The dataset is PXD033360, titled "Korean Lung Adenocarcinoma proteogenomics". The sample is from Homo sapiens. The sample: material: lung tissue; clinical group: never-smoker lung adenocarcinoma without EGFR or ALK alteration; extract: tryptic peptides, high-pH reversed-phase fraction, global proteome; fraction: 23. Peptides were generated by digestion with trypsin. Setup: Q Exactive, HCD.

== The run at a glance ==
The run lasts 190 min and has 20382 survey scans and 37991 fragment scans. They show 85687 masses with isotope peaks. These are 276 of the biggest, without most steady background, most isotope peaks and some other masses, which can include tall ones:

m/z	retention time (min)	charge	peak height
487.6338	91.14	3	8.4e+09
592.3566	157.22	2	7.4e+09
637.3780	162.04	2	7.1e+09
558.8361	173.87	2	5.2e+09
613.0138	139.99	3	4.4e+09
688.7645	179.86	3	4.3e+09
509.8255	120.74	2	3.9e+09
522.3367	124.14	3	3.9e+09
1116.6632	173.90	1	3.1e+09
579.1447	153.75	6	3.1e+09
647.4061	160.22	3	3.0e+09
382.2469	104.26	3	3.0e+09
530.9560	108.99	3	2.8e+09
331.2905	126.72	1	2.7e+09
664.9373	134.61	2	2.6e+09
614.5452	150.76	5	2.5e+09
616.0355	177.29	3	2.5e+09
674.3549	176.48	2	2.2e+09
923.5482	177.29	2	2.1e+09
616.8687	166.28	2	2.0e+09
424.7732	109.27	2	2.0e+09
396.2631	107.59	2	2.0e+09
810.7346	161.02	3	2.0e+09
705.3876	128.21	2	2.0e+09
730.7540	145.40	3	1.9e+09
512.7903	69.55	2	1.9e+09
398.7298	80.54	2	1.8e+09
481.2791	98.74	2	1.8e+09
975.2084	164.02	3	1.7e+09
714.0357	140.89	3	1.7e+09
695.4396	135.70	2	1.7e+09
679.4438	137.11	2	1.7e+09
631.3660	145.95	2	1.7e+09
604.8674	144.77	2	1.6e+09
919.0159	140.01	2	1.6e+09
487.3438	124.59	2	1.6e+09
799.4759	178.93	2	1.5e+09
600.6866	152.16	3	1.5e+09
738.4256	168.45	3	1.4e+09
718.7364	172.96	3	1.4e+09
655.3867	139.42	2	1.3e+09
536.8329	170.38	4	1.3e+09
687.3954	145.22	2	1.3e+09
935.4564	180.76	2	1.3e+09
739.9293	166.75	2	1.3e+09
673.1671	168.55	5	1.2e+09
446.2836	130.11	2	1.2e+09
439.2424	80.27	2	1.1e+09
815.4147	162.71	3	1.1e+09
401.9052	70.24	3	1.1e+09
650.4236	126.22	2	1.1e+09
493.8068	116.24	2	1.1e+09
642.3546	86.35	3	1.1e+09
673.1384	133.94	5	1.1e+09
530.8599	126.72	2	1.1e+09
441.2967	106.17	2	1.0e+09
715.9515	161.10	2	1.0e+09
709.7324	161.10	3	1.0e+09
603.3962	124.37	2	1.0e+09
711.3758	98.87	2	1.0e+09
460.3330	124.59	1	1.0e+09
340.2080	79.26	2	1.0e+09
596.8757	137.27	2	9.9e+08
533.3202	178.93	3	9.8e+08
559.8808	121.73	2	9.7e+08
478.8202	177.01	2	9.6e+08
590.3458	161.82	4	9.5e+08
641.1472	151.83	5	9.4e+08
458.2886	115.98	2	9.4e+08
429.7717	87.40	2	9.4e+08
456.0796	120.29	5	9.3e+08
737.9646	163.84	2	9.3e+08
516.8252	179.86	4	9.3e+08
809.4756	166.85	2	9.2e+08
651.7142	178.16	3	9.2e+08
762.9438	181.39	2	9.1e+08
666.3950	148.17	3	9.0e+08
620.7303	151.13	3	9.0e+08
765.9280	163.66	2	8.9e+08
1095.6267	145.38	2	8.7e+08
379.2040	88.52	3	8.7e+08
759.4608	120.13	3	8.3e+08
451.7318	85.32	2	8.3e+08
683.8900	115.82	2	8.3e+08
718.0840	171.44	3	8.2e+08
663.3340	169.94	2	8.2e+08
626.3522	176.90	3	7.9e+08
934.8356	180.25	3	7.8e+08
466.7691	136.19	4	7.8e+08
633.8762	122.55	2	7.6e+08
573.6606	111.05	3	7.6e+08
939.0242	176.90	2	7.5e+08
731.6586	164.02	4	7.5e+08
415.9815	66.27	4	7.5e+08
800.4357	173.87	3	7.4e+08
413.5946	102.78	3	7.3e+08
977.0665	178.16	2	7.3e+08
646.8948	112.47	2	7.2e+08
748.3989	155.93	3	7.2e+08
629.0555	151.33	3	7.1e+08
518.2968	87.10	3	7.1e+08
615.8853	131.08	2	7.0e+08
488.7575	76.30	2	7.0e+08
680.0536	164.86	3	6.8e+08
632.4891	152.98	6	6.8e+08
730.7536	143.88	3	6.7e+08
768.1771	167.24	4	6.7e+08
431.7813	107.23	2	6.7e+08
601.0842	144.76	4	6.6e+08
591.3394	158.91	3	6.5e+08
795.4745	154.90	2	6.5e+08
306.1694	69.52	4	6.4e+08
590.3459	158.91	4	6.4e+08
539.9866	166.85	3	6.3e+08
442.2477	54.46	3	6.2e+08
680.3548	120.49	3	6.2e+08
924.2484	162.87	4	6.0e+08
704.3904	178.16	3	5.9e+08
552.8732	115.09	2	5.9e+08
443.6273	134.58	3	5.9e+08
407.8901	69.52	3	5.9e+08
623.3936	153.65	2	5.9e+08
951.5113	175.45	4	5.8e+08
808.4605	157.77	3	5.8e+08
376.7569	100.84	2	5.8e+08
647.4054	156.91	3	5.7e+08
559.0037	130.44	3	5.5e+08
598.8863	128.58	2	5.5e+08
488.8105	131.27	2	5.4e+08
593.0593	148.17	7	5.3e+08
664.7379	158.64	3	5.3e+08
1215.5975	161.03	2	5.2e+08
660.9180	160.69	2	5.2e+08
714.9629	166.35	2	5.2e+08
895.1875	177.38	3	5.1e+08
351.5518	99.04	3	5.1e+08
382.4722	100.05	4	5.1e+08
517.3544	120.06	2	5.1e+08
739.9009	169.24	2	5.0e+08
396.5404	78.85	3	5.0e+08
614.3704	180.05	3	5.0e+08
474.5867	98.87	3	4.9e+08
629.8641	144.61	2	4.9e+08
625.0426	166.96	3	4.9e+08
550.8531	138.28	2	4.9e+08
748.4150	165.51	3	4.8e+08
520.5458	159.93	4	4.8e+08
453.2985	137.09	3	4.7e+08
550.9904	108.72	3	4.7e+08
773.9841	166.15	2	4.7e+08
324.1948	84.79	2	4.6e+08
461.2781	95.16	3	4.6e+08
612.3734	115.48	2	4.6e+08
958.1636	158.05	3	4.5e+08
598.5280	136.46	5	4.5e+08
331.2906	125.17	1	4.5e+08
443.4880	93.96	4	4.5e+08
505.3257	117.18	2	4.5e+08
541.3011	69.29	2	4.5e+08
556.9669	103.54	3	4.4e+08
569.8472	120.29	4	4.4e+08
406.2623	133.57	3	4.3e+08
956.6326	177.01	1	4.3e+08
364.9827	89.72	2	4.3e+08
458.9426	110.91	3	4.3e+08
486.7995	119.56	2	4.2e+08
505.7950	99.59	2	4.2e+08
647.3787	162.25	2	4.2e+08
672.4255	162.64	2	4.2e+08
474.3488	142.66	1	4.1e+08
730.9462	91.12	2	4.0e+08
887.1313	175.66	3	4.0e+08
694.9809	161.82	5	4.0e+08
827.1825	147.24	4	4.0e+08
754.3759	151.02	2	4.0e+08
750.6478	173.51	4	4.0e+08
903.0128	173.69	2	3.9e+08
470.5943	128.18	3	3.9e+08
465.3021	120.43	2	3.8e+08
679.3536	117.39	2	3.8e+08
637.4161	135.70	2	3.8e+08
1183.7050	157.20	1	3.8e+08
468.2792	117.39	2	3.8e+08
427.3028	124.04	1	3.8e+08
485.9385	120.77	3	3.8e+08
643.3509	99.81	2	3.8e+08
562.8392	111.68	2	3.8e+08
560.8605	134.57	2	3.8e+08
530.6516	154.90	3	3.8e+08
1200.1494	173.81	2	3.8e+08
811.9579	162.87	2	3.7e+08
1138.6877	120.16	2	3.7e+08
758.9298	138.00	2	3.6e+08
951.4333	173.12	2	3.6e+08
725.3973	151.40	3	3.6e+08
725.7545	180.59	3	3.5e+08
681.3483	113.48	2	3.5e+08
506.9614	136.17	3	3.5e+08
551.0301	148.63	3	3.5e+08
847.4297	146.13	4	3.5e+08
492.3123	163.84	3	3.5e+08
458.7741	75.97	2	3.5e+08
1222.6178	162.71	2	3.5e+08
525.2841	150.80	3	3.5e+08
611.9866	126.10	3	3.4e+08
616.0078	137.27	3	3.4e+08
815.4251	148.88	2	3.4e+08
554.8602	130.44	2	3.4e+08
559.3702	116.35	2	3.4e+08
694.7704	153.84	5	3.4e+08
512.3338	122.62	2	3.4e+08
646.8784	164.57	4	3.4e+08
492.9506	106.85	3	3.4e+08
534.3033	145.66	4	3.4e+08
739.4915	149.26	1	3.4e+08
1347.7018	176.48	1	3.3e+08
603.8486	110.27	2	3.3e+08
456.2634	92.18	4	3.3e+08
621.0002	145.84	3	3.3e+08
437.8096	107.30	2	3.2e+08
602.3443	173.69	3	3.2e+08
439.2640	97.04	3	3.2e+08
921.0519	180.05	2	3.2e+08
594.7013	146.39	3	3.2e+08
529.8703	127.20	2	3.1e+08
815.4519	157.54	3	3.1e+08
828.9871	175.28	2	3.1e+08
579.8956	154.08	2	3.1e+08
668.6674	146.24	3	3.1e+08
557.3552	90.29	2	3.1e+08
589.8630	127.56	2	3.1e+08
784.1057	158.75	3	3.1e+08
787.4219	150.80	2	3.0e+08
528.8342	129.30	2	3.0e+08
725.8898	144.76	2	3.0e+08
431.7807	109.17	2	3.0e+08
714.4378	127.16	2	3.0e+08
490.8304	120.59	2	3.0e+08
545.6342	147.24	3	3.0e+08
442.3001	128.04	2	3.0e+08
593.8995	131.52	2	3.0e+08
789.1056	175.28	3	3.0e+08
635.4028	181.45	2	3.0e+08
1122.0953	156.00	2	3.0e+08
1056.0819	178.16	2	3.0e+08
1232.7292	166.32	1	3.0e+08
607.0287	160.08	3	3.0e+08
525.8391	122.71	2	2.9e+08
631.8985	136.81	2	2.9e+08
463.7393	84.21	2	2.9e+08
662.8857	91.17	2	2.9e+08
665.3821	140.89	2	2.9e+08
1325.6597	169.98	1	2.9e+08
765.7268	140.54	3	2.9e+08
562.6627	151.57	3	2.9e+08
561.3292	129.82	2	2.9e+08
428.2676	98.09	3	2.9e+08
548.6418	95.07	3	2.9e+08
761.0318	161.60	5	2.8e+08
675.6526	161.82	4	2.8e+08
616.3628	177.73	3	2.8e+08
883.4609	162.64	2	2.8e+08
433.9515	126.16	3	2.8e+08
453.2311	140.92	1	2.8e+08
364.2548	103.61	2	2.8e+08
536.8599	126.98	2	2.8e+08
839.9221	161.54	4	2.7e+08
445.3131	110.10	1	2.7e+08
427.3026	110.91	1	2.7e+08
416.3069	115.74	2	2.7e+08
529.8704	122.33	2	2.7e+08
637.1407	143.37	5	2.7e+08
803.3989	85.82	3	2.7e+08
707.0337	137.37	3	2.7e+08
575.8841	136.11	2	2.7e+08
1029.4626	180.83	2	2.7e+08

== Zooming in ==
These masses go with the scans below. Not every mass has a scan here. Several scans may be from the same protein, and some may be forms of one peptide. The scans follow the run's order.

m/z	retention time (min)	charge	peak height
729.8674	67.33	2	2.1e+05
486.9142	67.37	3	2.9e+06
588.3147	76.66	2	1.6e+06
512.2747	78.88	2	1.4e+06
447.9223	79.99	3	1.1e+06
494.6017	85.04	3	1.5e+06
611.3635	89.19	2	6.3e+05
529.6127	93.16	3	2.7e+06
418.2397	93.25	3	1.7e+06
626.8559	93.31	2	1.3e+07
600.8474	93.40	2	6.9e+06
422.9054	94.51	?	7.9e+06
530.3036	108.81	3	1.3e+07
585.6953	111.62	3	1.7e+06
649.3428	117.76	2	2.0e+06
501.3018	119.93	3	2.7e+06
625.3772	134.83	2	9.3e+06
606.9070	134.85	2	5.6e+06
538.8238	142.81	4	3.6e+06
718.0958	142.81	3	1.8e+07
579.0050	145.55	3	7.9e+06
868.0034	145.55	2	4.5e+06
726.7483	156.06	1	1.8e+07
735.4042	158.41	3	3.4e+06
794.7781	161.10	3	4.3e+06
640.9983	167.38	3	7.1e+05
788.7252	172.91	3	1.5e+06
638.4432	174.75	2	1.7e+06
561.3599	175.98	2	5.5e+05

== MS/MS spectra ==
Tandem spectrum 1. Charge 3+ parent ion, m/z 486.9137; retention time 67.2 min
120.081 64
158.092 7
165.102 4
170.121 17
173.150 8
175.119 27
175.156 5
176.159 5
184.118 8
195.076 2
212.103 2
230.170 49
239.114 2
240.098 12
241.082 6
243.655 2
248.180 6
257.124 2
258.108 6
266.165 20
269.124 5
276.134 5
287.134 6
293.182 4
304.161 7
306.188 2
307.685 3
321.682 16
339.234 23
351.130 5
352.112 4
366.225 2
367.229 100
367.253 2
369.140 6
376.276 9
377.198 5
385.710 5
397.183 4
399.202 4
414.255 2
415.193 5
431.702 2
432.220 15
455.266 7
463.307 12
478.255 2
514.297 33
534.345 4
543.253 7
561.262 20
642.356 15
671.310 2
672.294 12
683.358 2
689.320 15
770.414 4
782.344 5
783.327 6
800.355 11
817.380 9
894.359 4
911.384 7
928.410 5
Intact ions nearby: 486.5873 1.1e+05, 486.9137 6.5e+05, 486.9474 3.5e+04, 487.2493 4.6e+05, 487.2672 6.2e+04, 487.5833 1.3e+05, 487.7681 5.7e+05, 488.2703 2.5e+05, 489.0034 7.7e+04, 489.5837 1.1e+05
What each peak is:
  367.229 b1+
  120.081 imm F
  230.170 tag ion
  514.297 b2+
  175.119 y1+
  339.234 a1+
  561.262 y4+
  321.682 b3++
  642.356 b3+
  432.220 y3+
  689.320 y5+
  672.294 y5-NH3+
  240.098 internal QE-H2O
  800.355 y6-NH3+
  817.380 y6+
  184.118 b1++
  304.161 y2+
  543.253 y4-H2O+
  158.092 y1-NH3+
  287.134 y2-NH3+
  258.108 internal QE
  415.193 y3-NH3+
  385.710 b4++
  928.410 y7-NH3+
  377.198 b4-NH3++
  276.134 internal FQ
  770.414 b4+
  257.124 internal QQ
  671.310 y5-H2O+
Candidates: {"(+229.16)-HFQQQEQER": "confident, 99%"}

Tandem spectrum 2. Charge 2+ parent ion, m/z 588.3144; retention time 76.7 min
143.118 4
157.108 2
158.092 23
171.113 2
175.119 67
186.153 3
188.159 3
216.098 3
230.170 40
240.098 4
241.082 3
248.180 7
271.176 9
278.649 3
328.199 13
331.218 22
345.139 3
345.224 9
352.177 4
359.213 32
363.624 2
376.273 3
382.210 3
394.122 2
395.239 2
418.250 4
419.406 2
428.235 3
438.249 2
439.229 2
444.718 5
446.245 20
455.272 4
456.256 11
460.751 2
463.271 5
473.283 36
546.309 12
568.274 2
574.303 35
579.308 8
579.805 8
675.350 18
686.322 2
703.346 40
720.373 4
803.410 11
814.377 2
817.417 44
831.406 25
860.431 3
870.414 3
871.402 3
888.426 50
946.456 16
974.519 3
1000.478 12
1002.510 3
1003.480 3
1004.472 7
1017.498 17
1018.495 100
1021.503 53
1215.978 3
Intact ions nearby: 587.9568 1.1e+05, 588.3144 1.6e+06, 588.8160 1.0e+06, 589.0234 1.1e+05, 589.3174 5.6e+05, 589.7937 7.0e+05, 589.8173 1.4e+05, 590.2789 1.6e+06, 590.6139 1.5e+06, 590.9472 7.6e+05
What each peak is:
  175.119 y1+
  888.426 b6+
  817.417 y7+
  703.346 b4+
  230.170 tag ion
  473.283 y4+
  574.303 b3+
  359.213 b1+
  831.406 b5+
  158.092 y1-NH3+
  331.218 a1+
  446.245 b2+
  675.350 a4+
  328.199 y3-NH3+
  546.309 a3+
  803.410 a5+
  456.256 y4-NH3+
  271.176 y2-NH3+
  345.224 y3+
  579.805 prec-NH3++
  579.308 prec-H2O++
  418.250 a2+
  143.118 internal GL-CO
  455.272 y4-H2O+
  216.098 internal SQ
  860.431 a6+
  428.235 b2-H2O+
  870.414 b6-H2O+
  345.139 internal SQE
  871.402 b6-NH3+
  171.113 internal GL
  686.322 b4-NH3+
  814.377 b5-NH3+
  157.108 y1-H2O+
Candidates: {"(+229.16)-ESQEQGLR": "confident, 99%"}

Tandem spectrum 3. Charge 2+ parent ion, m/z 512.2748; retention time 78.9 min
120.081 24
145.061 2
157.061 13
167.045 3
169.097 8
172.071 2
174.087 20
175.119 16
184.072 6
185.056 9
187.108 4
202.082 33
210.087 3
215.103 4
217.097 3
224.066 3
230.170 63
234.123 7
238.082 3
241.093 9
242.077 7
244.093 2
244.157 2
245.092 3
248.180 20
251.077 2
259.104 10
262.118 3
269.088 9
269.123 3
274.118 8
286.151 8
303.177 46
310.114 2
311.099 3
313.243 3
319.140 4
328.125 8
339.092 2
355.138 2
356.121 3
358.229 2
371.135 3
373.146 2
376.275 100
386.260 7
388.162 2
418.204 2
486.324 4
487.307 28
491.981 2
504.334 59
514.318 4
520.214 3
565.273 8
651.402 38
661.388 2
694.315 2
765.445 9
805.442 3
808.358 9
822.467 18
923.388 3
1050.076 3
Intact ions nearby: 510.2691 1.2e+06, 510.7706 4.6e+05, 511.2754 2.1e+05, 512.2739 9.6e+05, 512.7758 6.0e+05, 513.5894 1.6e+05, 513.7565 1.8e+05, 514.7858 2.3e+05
What each peak is:
  376.275 y1+
  230.170 tag ion
  504.334 y2+
  651.402 y3+
  202.082 b2+
  487.307 y2-NH3+
  120.081 imm F
  174.087 a2+
  822.467 y5+
  259.104 b3+
  241.093 b3-H2O+
  765.445 y4+
  185.056 b2-NH3+
  234.123 internal NF-CO
  242.077 b3-NH3+
  184.072 b2-H2O+
  486.324 y2-H2O+
  319.140 internal GNF
  520.214 b5+
  805.442 y5-NH3+
  356.121 b4-NH3+
  262.118 internal NF
  355.138 b4-H2O+
  145.061 internal SG
  373.146 b4+
  172.071 internal GN
Candidates: {"NSGNFQK(+229.16)": "confident, 99%"}

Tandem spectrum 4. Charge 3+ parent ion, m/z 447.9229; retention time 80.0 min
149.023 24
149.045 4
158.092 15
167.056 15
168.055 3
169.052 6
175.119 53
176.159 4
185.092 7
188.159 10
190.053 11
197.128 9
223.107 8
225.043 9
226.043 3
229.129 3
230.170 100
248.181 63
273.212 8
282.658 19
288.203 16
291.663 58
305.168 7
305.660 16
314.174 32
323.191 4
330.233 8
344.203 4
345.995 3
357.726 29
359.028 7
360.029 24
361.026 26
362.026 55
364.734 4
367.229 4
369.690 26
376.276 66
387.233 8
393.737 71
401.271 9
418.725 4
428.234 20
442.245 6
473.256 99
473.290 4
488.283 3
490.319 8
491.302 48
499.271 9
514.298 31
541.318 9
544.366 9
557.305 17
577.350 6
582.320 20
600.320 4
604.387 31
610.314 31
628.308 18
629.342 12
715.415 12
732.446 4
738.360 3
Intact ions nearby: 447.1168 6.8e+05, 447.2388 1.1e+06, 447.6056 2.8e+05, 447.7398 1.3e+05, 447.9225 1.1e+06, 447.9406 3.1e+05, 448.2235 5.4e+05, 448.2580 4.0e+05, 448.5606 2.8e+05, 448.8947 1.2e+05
What each peak is:
  230.170 tag ion
  473.256 b2+
  376.276 y1+
  491.302 y2+
  610.314 b3+
  604.387 y3+
  369.690 b4++
  582.320 a3+
  305.660 b3++
  715.415 y4-NH3+
  330.233 a1+
  442.245 prec-NH3+++
  732.446 y4+
  473.290 y2-H2O+
Candidates: {"(+229.16)-QDHQLDK(+229.16)": "confident, 98%"}

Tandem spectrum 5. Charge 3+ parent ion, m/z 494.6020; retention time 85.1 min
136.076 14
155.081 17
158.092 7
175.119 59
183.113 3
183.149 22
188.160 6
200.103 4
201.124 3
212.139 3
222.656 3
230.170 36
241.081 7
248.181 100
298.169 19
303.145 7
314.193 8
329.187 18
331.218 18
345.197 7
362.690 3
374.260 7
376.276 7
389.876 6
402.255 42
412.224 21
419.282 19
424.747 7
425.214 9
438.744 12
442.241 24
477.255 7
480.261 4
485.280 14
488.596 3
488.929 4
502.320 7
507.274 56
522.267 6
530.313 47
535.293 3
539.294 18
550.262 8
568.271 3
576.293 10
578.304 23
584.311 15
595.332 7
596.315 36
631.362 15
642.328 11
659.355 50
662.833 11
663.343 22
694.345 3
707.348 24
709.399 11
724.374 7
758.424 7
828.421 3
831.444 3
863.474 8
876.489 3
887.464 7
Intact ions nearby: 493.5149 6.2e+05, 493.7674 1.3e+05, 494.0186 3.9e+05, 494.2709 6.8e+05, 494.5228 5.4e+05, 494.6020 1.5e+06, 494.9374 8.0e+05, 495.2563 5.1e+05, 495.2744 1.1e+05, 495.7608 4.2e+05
What each peak is:
  175.119 y1+
  659.355 b4+
  530.313 b3+
  402.255 b2+
  230.170 tag ion
  707.348 y5-NH3+
  578.304 y4-NH3+
  412.224 y6++
  298.169 y4++
  331.218 b1+
  631.362 a4+
  136.076 imm Y
  642.328 b4-NH3+
  576.293 y9++
  550.262 internal ETYR
  314.193 y2-NH3+
  724.374 y5+
  887.464 b6+
  374.260 a2+
  758.424 b5+
  595.332 y4+
  477.255 y3-NH3+
  158.092 y1-NH3+
  502.320 a3+
  200.103 internal AQ
  488.929 prec-NH3+++
  488.596 prec-H2O+++
  362.690 y5++
Candidates: {"(+229.16)-TAQEVETYRR": "confident, 99%"}

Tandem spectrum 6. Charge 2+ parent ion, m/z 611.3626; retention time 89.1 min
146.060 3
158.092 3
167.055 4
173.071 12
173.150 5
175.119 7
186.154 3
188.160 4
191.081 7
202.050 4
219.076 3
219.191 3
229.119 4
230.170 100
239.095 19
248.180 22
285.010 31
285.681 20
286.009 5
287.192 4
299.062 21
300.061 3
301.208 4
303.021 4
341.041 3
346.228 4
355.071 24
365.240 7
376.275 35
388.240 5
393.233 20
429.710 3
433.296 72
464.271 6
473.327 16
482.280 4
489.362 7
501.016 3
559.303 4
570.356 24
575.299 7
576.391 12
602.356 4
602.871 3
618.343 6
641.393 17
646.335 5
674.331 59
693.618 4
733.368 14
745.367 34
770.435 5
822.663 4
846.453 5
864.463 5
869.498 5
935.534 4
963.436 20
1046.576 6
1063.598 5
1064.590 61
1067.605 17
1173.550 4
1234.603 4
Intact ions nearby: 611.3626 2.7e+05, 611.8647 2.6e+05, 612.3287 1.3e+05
What each peak is:
  230.170 tag ion
  376.275 y1+
  733.368 b6+
  576.391 y3+
  489.362 y2+
  575.299 b4+
  618.343 a5+
  846.453 b7+
  646.335 b5+
  935.534 y7+
  287.192 b1+
  346.228 a2+
  602.356 prec-H2O++
Candidates: {"(+229.16)-GSSNASLK(+229.16)": "likely, 70%"}

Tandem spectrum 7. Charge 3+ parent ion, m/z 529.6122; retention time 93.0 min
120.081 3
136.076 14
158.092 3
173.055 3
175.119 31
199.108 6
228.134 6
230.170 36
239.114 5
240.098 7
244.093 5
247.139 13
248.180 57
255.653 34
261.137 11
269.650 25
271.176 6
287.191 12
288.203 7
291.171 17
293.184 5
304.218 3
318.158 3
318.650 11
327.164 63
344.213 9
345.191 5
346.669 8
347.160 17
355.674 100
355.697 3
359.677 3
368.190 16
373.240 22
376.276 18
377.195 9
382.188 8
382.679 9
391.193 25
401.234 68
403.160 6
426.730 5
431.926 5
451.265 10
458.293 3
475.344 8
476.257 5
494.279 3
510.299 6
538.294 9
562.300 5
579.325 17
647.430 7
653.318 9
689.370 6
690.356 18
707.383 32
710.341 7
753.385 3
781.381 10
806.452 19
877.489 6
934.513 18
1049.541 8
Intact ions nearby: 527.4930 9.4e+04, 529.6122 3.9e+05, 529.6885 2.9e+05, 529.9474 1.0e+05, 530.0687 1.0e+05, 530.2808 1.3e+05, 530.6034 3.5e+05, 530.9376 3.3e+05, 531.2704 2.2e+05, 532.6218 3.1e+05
What each peak is:
  355.674 b5++
  401.234 b2+
  327.164 b4++
  230.170 tag ion
  707.383 y5+
  175.119 y1+
  391.193 b6++
  269.650 b3++
  373.240 a2+
  806.452 y6+
  934.513 y8+
  690.356 y5-NH3+
  347.160 b5-NH3++
  579.325 y4+
  136.076 imm Y
  287.191 b1+
  261.137 b3-NH3++
  318.650 b4-NH3++
  451.265 y3+
  781.381 b6+
  538.294 b3+
  382.679 b6-NH3++
  653.318 b4+
  1049.541 y9+
  346.669 b5-H2O++
  382.188 b6-H2O++
  710.341 b5+
  288.203 y2+
  510.299 a3+
  228.134 internal VQ
  877.489 y7+
  271.176 y2-NH3+
  562.300 y4-NH3+
  244.093 internal DGA
  318.158 b4-H2O++
  158.092 y1-NH3+
  753.385 a6+
  173.055 internal DG
Candidates: {"(+229.16)-GNHDGAVQQYIR": "confident, 99%"}

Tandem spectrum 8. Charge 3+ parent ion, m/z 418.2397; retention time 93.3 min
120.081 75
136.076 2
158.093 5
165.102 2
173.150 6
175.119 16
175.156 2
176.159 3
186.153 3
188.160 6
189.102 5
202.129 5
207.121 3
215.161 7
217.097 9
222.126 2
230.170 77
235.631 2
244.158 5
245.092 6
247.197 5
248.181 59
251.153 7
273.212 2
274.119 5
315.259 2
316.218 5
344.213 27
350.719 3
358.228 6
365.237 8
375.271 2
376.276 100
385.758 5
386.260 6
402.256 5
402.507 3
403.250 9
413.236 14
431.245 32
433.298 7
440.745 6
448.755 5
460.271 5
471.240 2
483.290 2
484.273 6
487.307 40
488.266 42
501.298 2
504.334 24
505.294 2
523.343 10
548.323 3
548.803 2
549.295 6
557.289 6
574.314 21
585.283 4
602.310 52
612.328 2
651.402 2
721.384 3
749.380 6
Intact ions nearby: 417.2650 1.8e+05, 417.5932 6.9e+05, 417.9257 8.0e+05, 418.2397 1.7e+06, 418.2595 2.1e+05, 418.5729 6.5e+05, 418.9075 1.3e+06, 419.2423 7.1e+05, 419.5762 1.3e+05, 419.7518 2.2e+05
Relative to scan 3, the neutral mass is about 229.16 Da heavier. Shared peaks include that scan's y1+, y2+ and y3+. Shifted by that mass: that scan's b2+ to 431.245, b3+ to 488.266, b4+ to 602.310, b5+ to 749.380.
What each peak is:
  376.276 y1+
  230.170 tag ion
  120.081 imm F
  602.310 b4+
  488.266 b3+
  487.307 y2-NH3+
  431.245 b2+
  344.213 b1+
  504.334 y2+
  574.314 a4+
  413.236 b2-H2O+
  403.250 a2+
  749.380 b5+
  460.271 a3+
  244.158 y2-NH3++
  316.218 a1+
  585.283 b4-NH3+
  721.384 a5+
  651.402 y3+
  471.240 b3-NH3+
Candidates: {"(+229.16)-NSGNFQK(+229.16)": "confident, 99%"}

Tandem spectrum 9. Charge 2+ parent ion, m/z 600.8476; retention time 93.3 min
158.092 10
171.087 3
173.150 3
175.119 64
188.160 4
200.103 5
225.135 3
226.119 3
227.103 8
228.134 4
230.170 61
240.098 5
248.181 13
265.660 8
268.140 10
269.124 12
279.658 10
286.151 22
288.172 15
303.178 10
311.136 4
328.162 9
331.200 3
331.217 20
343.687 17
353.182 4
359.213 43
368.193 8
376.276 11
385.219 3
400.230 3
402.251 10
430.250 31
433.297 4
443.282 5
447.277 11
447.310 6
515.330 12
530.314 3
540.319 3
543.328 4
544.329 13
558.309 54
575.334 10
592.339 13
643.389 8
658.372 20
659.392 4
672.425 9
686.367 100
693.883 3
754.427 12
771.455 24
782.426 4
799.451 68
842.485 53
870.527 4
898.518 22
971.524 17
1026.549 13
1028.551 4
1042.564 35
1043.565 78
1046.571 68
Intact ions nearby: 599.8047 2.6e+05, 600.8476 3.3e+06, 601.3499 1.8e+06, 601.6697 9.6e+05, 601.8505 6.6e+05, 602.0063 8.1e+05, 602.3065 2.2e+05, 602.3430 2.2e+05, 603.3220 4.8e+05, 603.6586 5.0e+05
What each peak is:
  686.367 b4+
  799.451 b5+
  175.119 y1+
  230.170 tag ion
  558.309 b3+
  842.485 y7+
  359.213 b1+
  430.250 b2+
  771.455 y6+
  898.518 b6+
  286.151 y2-NH3+
  658.372 a4+
  331.217 a1+
  592.339 prec-NH3++
  754.427 y6-NH3+
  515.330 y4+
  158.092 y1-NH3+
  303.178 y2+
  328.162 internal AQQ
  643.389 y5+
  200.103 internal AQ
  870.527 a6+
  228.134 internal VQ
  782.426 b5-NH3+
  530.314 a3+
  385.219 y3-NH3+
Candidates: {"(+229.16)-EAQQLVQR": "confident, 99%"}

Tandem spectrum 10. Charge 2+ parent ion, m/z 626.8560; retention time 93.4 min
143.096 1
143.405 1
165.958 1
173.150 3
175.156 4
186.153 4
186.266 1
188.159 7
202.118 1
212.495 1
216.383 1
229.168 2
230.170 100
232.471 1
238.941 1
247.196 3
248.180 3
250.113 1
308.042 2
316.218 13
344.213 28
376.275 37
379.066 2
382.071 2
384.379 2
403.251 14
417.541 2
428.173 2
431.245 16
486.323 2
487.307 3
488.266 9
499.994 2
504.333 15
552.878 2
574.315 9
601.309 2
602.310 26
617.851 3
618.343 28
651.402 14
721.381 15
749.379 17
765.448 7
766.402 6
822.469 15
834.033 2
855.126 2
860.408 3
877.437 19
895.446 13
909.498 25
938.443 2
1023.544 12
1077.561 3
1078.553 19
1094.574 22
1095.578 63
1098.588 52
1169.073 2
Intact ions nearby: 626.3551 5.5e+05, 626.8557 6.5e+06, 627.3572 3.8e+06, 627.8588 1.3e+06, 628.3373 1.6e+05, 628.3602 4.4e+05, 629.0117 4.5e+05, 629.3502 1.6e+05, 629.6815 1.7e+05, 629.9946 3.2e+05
The same neutral mass as scan 8, at another charge and at about the same time. Recurring here: scan 8's b1+, b2+, b3+, b4+, b5+, y1+, y2+ and y3+.
What each peak is:
  230.170 tag ion
  376.275 y1+
  618.343 prec-NH3++
  344.213 b1+
  602.310 b4+
  909.498 y6+
  877.437 b6+
  749.379 b5+
  431.245 b2+
  721.381 a5+
  822.469 y5+
  504.333 y2+
  651.402 y3+
  403.251 a2+
  316.218 a1+
  488.266 b3+
  574.315 a4+
  765.448 y4+
  487.307 y2-NH3+
  617.851 prec-H2O++
  860.408 b6-NH3+
  486.323 y2-H2O+
Candidates: {"(+229.16)-NSGNFQK(+229.16)": "confident, 99%"}

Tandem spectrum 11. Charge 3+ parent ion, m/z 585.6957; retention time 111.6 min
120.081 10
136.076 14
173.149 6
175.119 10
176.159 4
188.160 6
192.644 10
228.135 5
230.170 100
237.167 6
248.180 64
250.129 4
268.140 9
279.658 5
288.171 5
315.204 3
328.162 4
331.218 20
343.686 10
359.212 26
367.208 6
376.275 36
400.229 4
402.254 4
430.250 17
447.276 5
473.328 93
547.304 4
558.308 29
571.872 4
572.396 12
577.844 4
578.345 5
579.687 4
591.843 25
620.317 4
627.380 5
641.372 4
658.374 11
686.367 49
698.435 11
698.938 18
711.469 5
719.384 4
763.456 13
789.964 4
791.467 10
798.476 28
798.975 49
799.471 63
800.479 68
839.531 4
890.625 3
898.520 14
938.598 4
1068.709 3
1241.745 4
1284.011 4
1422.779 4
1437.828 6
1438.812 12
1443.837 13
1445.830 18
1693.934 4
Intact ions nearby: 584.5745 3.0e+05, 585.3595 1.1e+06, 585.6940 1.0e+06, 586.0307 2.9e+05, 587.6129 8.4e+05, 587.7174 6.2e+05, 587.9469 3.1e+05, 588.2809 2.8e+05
What each peak is:
  230.170 tag ion
  473.328 y2+
  686.367 b4+
  376.275 y1+
  558.308 b3+
  359.212 b1+
  591.843 b8++
  331.218 a1+
  698.938 y10++ M+1
  430.250 b2+
  898.520 b6+
  572.396 y3+
  698.435 y10++
  658.374 a4+
  237.167 y2++
  711.469 y4-NH3+
  938.598 y6-NH3+
  579.687 prec-NH3+++
  402.254 a2+
  839.531 y5-NH3+
  328.162 internal AQQ
  641.372 b9++
  1068.709 y7+
Candidates: {"(+229.16)-EAQQLVQRVPK(+229.16) selected as M+1": "confident, 99%"}

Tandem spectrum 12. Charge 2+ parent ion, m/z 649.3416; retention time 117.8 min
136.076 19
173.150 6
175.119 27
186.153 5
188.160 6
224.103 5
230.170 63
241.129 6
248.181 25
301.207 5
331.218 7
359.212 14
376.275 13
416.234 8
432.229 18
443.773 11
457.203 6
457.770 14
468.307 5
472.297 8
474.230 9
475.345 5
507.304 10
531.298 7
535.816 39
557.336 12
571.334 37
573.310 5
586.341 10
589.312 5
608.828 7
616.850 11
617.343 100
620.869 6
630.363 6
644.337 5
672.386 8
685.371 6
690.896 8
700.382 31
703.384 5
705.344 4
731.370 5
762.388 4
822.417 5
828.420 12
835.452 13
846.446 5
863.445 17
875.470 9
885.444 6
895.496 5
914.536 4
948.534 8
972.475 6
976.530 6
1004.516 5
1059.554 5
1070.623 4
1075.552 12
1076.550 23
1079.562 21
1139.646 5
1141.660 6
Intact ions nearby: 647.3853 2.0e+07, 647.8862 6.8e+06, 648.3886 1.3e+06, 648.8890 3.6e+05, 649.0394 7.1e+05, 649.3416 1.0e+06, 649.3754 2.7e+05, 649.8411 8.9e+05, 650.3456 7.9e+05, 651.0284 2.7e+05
What each peak is:
  617.343 prec-CH4SO++
  230.170 tag ion
  700.382 b4+
  175.119 y1+
  136.076 imm Y
  863.445 b5+
  359.212 b1+
  835.452 a5+
  586.341 b3+
  875.470 y7-CH4SO+
  672.386 a4+
  472.297 b2+
  948.534 a6+
  331.218 a1+
  976.530 b6+
  762.388 y6-CH4SO+
Candidates: {"(+229.16)-ELNNYIM(+15.99)R": "confident, 99%"}

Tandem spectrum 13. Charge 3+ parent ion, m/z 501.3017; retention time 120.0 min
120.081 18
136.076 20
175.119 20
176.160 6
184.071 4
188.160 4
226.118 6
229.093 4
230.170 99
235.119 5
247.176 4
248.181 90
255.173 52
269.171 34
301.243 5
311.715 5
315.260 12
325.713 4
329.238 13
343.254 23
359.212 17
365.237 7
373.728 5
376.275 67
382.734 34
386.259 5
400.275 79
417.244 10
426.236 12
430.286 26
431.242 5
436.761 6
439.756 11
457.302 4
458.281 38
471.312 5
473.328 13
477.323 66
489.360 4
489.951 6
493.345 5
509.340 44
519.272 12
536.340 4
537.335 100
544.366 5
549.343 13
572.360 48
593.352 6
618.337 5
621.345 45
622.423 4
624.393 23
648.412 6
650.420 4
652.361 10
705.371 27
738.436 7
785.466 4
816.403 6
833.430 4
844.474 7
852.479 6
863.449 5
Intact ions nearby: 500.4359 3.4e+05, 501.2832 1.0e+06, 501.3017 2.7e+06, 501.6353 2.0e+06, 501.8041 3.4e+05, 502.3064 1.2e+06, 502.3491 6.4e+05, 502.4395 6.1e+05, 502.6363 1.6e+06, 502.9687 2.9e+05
What each peak is:
  537.335 b3+
  230.170 tag ion
  400.275 b2+
  376.275 y1+
  477.323 y2+
  509.340 a3+
  269.171 b3++
  382.734 b5++
  624.393 y3+
  343.254 b1+
  120.081 imm F
  315.260 a1+
  439.756 b6++
  738.436 y4+
  852.479 y5+
  431.242 b6-NH3++
  373.728 b5-H2O++
  650.420 b4+
  229.093 internal NN
  622.423 a4+
  325.713 b4++
Candidates: {"(+229.16)-LGHLNNFTK(+229.16)": "confident, 99%"}

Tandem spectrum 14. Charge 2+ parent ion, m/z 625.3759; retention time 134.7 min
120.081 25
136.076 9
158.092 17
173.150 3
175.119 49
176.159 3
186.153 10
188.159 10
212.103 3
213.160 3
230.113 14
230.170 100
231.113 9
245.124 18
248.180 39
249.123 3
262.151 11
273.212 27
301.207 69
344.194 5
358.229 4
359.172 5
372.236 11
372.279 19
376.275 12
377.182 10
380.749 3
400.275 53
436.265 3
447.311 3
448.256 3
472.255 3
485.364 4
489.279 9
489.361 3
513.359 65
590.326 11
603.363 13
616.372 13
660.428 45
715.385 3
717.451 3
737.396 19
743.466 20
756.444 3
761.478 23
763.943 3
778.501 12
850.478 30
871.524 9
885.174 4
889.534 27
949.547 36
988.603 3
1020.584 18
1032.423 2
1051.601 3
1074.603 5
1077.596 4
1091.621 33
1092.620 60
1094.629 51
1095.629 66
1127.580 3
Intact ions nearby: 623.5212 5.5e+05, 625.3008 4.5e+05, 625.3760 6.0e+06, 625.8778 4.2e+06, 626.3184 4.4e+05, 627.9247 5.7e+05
What each peak is:
  230.170 tag ion
  301.207 b1+
  513.359 b3+
  400.275 b2+
  175.119 y1+
  660.428 b4+
  949.547 y8+
  850.478 y7+
  273.212 a1+
  889.534 b6+
  120.081 imm F
  761.478 b5+
  743.466 b5-H2O+
  372.279 a2+
  737.396 y6+
  245.124 y2-NH3+
  158.092 y1-NH3+
  230.113 internal TQ
  616.372 prec-H2O++
  262.151 y2+
  590.326 y5+
  377.182 internal FTQ
  231.113 internal FT-H2O
  871.524 b6-H2O+
  489.279 y4+
  344.194 y3-NH3+
  359.172 internal FTQ-H2O
  485.364 a3+
  213.160 internal VI
  988.603 b7+
  472.255 y4-NH3+
  249.123 internal FT
  212.103 internal TQ-H2O
Candidates: {"(+229.16)-AVIFTQVSR": "confident, 99%"}

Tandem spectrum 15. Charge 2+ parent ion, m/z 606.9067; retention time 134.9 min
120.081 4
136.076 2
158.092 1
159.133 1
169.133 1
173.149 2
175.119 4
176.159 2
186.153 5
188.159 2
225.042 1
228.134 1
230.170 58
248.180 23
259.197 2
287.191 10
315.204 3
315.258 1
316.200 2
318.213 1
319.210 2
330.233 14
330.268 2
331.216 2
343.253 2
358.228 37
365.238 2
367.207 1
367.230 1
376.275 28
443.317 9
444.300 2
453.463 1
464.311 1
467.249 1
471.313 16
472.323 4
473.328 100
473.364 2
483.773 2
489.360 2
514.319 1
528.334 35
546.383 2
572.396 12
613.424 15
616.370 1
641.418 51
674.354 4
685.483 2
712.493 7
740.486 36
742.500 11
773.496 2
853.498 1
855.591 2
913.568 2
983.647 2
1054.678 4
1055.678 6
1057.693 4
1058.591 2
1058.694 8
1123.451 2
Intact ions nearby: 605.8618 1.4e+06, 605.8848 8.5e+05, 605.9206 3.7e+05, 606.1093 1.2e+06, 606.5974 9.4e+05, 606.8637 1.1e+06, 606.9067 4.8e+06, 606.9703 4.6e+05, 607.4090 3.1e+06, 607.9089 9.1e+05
What each peak is:
  473.328 y2+
  230.170 tag ion
  641.418 b5+
  358.228 b2+
  740.486 b6+
  528.334 b4+
  376.275 y1+
  471.313 b3+
  613.424 a5+
  330.233 a2+
  572.396 y3+
  742.500 y5+
  287.191 b1+
  443.317 a3+
  712.493 a6+
  685.483 y4+
  855.591 y6+
  259.197 a1+
Candidates: {"(+229.16)-GAIGLVPK(+229.16)": "confident, 99%"}

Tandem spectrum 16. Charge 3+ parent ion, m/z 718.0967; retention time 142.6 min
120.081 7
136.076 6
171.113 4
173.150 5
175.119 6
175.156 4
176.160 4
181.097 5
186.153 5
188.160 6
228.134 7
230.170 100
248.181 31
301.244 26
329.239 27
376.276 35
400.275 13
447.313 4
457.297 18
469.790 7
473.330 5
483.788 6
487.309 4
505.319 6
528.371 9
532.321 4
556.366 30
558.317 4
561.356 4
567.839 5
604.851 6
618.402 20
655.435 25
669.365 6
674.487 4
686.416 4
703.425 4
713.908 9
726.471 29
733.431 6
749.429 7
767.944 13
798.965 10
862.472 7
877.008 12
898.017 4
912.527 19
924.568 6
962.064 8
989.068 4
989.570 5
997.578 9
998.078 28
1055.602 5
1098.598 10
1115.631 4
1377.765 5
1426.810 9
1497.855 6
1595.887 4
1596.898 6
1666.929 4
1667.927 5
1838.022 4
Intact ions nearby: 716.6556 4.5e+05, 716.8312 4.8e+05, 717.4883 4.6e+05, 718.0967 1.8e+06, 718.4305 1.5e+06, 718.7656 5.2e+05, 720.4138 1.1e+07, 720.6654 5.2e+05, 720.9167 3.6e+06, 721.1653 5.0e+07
What each peak is:
  230.170 tag ion
  376.276 y1+
  556.366 b4+
  726.471 b6+
  329.239 b1+
  301.244 a1+
  655.435 b5+
  618.402 y3+
  912.527 y15++
  457.297 b3+
  767.944 b13++
  400.275 b2+
  877.008 y14++
  798.965 y12++
  1098.598 y7-NH3+
  713.908 y10++
  528.371 a4+
  1426.810 y10+
  862.472 y5+
  228.134 internal AGV
  749.429 y11++
  505.319 y2+
  924.568 b8+
  1497.855 y11+
  733.431 y4+
  558.317 y7++
  487.309 y2-H2O+
  1115.631 y7+
  171.113 internal VA
Candidates: {"(+229.16)-VAGVVAPTLPREDLEK(+229.16)": "confident, 99%"}

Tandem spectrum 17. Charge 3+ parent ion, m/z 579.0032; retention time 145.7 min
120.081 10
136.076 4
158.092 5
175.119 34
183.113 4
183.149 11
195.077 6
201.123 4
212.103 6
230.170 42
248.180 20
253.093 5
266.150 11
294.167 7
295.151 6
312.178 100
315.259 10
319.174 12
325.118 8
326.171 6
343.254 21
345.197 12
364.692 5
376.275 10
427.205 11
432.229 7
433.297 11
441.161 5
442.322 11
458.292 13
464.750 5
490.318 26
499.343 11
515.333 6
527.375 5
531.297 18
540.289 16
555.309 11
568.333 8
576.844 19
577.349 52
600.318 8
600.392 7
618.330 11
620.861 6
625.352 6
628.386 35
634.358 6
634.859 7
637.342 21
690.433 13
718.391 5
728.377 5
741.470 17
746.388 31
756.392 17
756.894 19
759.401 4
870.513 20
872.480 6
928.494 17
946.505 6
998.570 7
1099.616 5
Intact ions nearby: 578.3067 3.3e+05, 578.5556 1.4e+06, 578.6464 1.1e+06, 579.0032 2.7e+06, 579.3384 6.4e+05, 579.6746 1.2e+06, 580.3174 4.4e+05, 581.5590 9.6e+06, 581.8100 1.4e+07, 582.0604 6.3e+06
What each peak is:
  577.349 y4+
  230.170 tag ion
  746.388 b5+
  490.318 y3+
  531.297 b3+
  928.494 b7-H2O+
  690.433 y5+
  345.197 b1+
  618.330 b4+
  433.297 y2+
  376.275 y1+
  600.318 b4-H2O+
  432.229 b2+
  946.505 b7+
  728.377 b5-H2O+
  718.391 a5+
Candidates: {"(+229.16)-N(+0.98)SVSQISVLSGGK(+229.16)": "confident, 99%"}

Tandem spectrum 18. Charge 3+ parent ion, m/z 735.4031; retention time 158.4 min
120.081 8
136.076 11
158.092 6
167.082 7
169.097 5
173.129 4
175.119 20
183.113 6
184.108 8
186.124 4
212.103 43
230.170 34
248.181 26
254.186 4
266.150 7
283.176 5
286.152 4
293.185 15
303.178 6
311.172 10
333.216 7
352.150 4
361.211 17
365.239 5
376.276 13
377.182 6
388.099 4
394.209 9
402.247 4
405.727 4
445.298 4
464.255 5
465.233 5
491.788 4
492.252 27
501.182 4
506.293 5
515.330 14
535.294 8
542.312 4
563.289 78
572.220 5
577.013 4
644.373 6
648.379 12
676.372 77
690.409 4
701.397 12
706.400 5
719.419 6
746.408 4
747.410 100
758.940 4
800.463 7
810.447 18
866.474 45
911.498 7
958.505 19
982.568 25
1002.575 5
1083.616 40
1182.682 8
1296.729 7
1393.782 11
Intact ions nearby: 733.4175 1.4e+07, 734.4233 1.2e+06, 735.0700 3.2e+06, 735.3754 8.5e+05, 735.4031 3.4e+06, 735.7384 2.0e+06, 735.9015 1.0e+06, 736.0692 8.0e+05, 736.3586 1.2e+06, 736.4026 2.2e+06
What each peak is:
  747.410 b5+
  563.289 b3+
  676.372 b4+
  212.103 internal PN
  1083.616 y11-CH4SO+
  230.170 tag ion
  492.252 b2+
  982.568 y10-CH4SO+
  175.119 y1+
  958.505 b7+
  361.211 b1+
  515.330 y5+
  701.397 y7+
  648.379 a4+
  1393.782 y14-CH4SO+
  311.172 internal PNV
  535.294 a3+
  1182.682 y12-CH4SO+
  184.108 internal PN-CO
  1296.729 y13-CH4SO+
  333.216 a1+
  800.463 y8+
  303.178 y3+
  644.373 y6+
  158.092 y1-NH3+
  719.419 a5+
  169.097 internal AP
  464.255 a2+
  286.152 y3-NH3+
  402.247 y4+
Candidates: {"(+229.16)-MMAIAPNVTVM(+15.99)VGELVGAR": "probable, 90%"}

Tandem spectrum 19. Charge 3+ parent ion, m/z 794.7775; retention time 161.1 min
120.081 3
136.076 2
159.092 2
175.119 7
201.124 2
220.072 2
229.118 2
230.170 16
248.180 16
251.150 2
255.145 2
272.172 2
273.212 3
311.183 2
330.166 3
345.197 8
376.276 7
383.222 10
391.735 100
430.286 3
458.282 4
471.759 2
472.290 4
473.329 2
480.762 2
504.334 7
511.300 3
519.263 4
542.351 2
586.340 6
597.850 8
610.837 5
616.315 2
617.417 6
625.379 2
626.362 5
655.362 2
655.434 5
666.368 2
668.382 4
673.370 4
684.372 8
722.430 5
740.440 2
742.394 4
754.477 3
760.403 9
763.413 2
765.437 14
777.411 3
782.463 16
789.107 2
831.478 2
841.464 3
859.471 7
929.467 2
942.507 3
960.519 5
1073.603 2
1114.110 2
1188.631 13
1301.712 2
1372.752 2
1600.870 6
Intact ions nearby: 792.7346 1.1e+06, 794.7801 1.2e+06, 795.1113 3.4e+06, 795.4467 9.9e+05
What each peak is:
  391.735 y7++
  230.170 tag ion
  782.463 y7+
  765.437 y7-NH3+
  1188.631 b9+
  383.222 y7-NH3++
  760.403 b5+
  597.850 y11++
  345.197 b1+
  859.471 b6+
  175.119 y1+
  586.340 b3+
  1600.870 b13+
  960.519 b7+
  742.394 b5-H2O+
  673.370 b4+
  668.382 y6-NH3+
  458.282 b2+
  472.290 y4+
  942.507 b7-H2O+
  841.464 b6-H2O+
  430.286 a2+
  330.166 internal TLD
  511.300 internal PGRLS
  1372.752 b11+
  201.124 internal VT
  655.362 y12++
  789.107 prec-NH3+++
  1301.712 b10+
  255.145 y2-NH3+
  1073.603 b8+
  229.118 internal LD
  272.172 y2+
  831.478 a6+
  311.183 internal PGR
Candidates: {"(+229.16)-DLQSSVTLDLALDPGRLSPR": "confident, 99%"}

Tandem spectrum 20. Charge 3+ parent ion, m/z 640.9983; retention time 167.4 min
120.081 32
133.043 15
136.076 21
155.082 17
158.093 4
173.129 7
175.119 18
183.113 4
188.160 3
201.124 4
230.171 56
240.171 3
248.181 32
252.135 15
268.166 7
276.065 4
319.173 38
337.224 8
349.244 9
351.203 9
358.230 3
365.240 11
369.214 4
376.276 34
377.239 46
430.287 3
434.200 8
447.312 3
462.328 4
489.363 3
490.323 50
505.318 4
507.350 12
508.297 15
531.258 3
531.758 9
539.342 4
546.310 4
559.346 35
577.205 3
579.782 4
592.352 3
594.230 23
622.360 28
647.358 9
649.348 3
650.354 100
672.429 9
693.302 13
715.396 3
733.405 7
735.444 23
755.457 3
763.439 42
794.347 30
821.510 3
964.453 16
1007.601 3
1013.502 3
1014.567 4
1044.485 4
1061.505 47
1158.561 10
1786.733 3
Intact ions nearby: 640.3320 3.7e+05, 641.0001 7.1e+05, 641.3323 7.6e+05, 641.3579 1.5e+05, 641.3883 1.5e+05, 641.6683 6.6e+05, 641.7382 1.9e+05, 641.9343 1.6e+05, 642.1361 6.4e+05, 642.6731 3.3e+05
What each peak is:
  650.354 b3+
  230.171 tag ion
  490.323 b2+
  1061.505 y10+
  377.239 b1+
  763.439 b4+
  319.173 y3+
  120.081 imm F
  794.347 y7+
  622.360 a3+
  735.444 a4+
  594.230 y5+
  175.119 y1+
  155.082 internal PG
  964.453 y9+
  252.135 internal PPG
  133.043 imm C(cam)
  693.302 y6+
  1158.561 y11+
  349.244 a1+
  434.200 y4+
  268.166 internal PGI
  173.129 internal TV-CO
  276.065 internal C(+57.02)D
  1014.567 b7+
  462.328 a2+
  158.093 y1-NH3+
  201.124 internal TV
  579.782 y11++
  1044.485 y10-NH3+
  369.214 internal PGIT
  183.113 internal TV-H2O
  531.258 y10++
  577.205 y5-NH3+
Candidates: {"(+229.16)-FLC(+57.02)LPPGITVC(+57.02)DSGR": "confident, 99%"}

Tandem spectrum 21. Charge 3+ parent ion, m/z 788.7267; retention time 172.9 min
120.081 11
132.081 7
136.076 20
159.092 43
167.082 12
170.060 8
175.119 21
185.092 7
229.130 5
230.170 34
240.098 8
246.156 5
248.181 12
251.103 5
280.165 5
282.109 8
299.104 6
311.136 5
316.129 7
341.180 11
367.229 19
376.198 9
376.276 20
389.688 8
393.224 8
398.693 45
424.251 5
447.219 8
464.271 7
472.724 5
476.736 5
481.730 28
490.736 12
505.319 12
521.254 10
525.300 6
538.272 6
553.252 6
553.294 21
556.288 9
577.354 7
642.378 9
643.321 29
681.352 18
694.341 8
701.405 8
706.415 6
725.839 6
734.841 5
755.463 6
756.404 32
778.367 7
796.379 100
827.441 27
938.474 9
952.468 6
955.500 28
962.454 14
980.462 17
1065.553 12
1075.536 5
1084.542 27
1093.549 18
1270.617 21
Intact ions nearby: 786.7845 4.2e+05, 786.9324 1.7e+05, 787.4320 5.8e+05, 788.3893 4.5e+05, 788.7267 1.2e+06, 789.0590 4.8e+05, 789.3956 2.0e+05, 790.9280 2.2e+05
What each peak is:
  796.379 b5+
  398.693 b5++
  159.092 imm W
  230.170 tag ion
  756.404 y6+
  643.321 y5+
  955.500 y8+
  481.730 b7-H2O++
  827.441 y7+
  1084.542 y9+
  1270.617 y10+
  175.119 y1+
  553.294 b3+
  136.076 imm Y
  367.229 b1+
  1093.549 b8+
  681.352 b4+
  980.462 b7+
  962.454 b7-H2O+
  167.082 internal PS-H2O
  490.736 b7++
  1065.553 a8+
  120.081 imm F
  341.180 b4++
  376.198 y3-NH3+
  556.288 y4+
  938.474 y8-NH3+
  447.219 b6++
  389.688 b5-H2O++
  393.224 y3+
  185.092 internal PS
  778.367 b5-H2O+
  316.129 internal WE
  538.272 b8-H2O++
  525.300 a3+
  952.468 a7+
  424.251 b2+
  251.103 internal SY
  1075.536 b8-H2O+
  246.156 y2+
  229.130 y2-NH3+
Candidates: {"(+229.16)-HGEQDPSLWEQALSYFAR selected as M+1": "confident, 99%"}

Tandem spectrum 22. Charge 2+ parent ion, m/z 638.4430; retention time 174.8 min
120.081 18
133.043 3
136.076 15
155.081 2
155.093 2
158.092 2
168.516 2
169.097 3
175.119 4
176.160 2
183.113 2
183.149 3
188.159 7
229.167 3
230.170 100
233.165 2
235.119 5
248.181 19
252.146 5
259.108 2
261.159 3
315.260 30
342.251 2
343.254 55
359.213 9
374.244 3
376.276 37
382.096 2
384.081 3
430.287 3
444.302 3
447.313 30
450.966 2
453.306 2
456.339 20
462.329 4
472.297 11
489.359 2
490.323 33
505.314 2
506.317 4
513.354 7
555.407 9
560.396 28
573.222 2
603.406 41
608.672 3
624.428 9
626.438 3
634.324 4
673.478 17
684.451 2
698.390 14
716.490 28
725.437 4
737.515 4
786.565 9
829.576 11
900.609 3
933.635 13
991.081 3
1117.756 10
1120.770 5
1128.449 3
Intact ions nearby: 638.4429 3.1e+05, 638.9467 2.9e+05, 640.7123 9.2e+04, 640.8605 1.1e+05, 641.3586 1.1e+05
What each peak is:
  230.170 tag ion
  343.254 b1+
  603.406 b3+
  376.276 y1+
  490.323 b2+
  447.313 y2+
  315.260 a1+
  560.396 y3+
  716.490 b4+
  120.081 imm F
  673.478 y4+
  933.635 y6+
  829.576 b5+
  786.565 y5+
  462.329 a2+
  374.244 internal FLI
  900.609 b6+
  430.287 y2-NH3+
  261.159 internal FL
  233.165 internal FL-CO
Candidates: {"(+229.16)-LFLILAK(+229.16)": "confident, 99%"}

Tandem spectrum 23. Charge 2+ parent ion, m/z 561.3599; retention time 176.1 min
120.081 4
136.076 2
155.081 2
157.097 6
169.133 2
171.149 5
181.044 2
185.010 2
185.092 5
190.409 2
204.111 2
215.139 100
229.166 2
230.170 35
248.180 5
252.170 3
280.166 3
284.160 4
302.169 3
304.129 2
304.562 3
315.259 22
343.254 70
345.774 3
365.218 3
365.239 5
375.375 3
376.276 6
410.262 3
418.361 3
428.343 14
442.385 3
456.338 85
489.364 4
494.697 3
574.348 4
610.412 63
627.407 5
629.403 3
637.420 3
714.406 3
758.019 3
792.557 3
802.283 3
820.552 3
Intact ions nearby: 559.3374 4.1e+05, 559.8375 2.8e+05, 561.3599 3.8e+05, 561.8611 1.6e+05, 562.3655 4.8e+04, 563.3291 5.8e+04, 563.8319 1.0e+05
What each peak is:
  215.139 y2+
  456.338 b2+
  343.254 b1+
  610.412 b4+
  230.170 tag ion
  315.259 a1+
  428.343 a2+
  157.097 internal SP-CO
  185.092 internal SP
  284.160 y3-H2O+
  792.557 a6+
  820.552 b6+
  365.218 internal IPGP
  302.169 y3+
  155.081 internal PG
Candidates: {"(+229.16)-LIPGPLSPV": "probable, 95%"}

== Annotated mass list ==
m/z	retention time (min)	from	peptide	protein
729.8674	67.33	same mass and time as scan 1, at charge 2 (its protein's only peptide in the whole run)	(+229.16)-HFQQQEQER	MAP7D1 (rests on one peptide)
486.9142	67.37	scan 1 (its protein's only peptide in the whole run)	(+229.16)-HFQQQEQER	MAP7D1 (rests on one peptide)
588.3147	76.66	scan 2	(+229.16)-ESQEQGLR	HIP1R
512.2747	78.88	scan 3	NSGNFQK(+229.16)	RECQL
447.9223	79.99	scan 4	(+229.16)-QDHQLDK(+229.16)	HIP1R
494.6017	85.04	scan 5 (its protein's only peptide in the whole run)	(+229.16)-TAQEVETYRR	DDX5 (rests on one peptide)
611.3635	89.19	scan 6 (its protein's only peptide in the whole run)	(+229.16)-GSSNASLK(+229.16) (uncertain)	LPIN2, if the peptide is right (rests on one peptide)
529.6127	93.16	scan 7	(+229.16)-GNHDGAVQQYIR	VPS11
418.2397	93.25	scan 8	(+229.16)-NSGNFQK(+229.16)	RECQL
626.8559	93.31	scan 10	(+229.16)-NSGNFQK(+229.16)	RECQL
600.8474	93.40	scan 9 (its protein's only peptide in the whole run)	(+229.16)-EAQQLVQR	GRK2 (rests on one peptide)
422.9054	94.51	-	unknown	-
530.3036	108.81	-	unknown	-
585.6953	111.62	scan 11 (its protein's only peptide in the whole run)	(+229.16)-EAQQLVQRVPK(+229.16) selected as M+1	GRK2 (rests on one peptide)
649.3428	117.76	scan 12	(+229.16)-ELNNYIM(+15.99)R	NOP58
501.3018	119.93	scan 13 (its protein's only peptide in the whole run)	(+229.16)-LGHLNNFTK(+229.16)	RICTOR (rests on one peptide)
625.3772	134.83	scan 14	(+229.16)-AVIFTQVSR	ITGAX (or a close relative)
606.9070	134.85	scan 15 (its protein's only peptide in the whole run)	(+229.16)-GAIGLVPK(+229.16)	SKAP2 (rests on one peptide)
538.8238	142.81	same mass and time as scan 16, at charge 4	(+229.16)-VAGVVAPTLPREDLEK(+229.16)	RECQL
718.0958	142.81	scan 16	(+229.16)-VAGVVAPTLPREDLEK(+229.16)	RECQL
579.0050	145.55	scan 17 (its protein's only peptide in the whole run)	(+229.16)-N(+0.98)SVSQISVLSGGK(+229.16)	ARPC1B (rests on one peptide)
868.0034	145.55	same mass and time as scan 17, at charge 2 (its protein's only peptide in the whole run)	(+229.16)-N(+0.98)SVSQISVLSGGK(+229.16)	ARPC1B (rests on one peptide)
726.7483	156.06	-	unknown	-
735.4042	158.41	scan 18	(+229.16)-MMAIAPNVTVM(+15.99)VGELVGAR	NOP58
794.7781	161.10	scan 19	(+229.16)-DLQSSVTLDLALDPGRLSPR	ITGAX
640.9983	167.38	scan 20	(+229.16)-FLC(+57.02)LPPGITVC(+57.02)DSGR	VPS11
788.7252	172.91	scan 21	(+229.16)-HGEQDPSLWEQALSYFAR selected as M+1	VPS11
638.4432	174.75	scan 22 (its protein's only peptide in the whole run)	(+229.16)-LFLILAK(+229.16)	AP4B1 (rests on one peptide)
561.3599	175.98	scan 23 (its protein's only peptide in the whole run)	(+229.16)-LIPGPLSPV	PRRC2A (rests on one peptide)

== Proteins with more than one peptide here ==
- Scans 2 and 4: 2 peptides of Huntingtin-interacting protein 1-related protein (HIP1R, O75146). These scans cover residues 606-613 and 1050-1056 of its 1068 residues.
- Scans 3, 8, 10 and 16: 2 peptides of ATP-dependent DNA helicase Q1 (RECQL, P46063). These scans cover residues 529-544 and 619-625 of its 649 residues.
- Scans 7, 20 and 21: 3 peptides of Vacuolar protein sorting-associated protein 11 homolog (VPS11, Q9H270). These scans cover residues 42-56, 402-413 and 712-729 of its 941 residues.
- Scans 9 and 11: 2 peptides of Beta-adrenergic receptor kinase 1 (GRK2, P25098). These scans cover residues 653-663 of its 689 residues.
- Scans 12 and 18: 2 peptides of Nucleolar protein 58 (NOP58, Q9Y2X3). These scans cover residues 175-182 and 279-297 of its 529 residues.
- Scans 14 and 19: 2 peptides of Integrin alpha-X (ITGAX, P20702). These scans cover residues 433-441 and 670-689 of its 1163 residues. 1 of the peptides could also come from a close relative.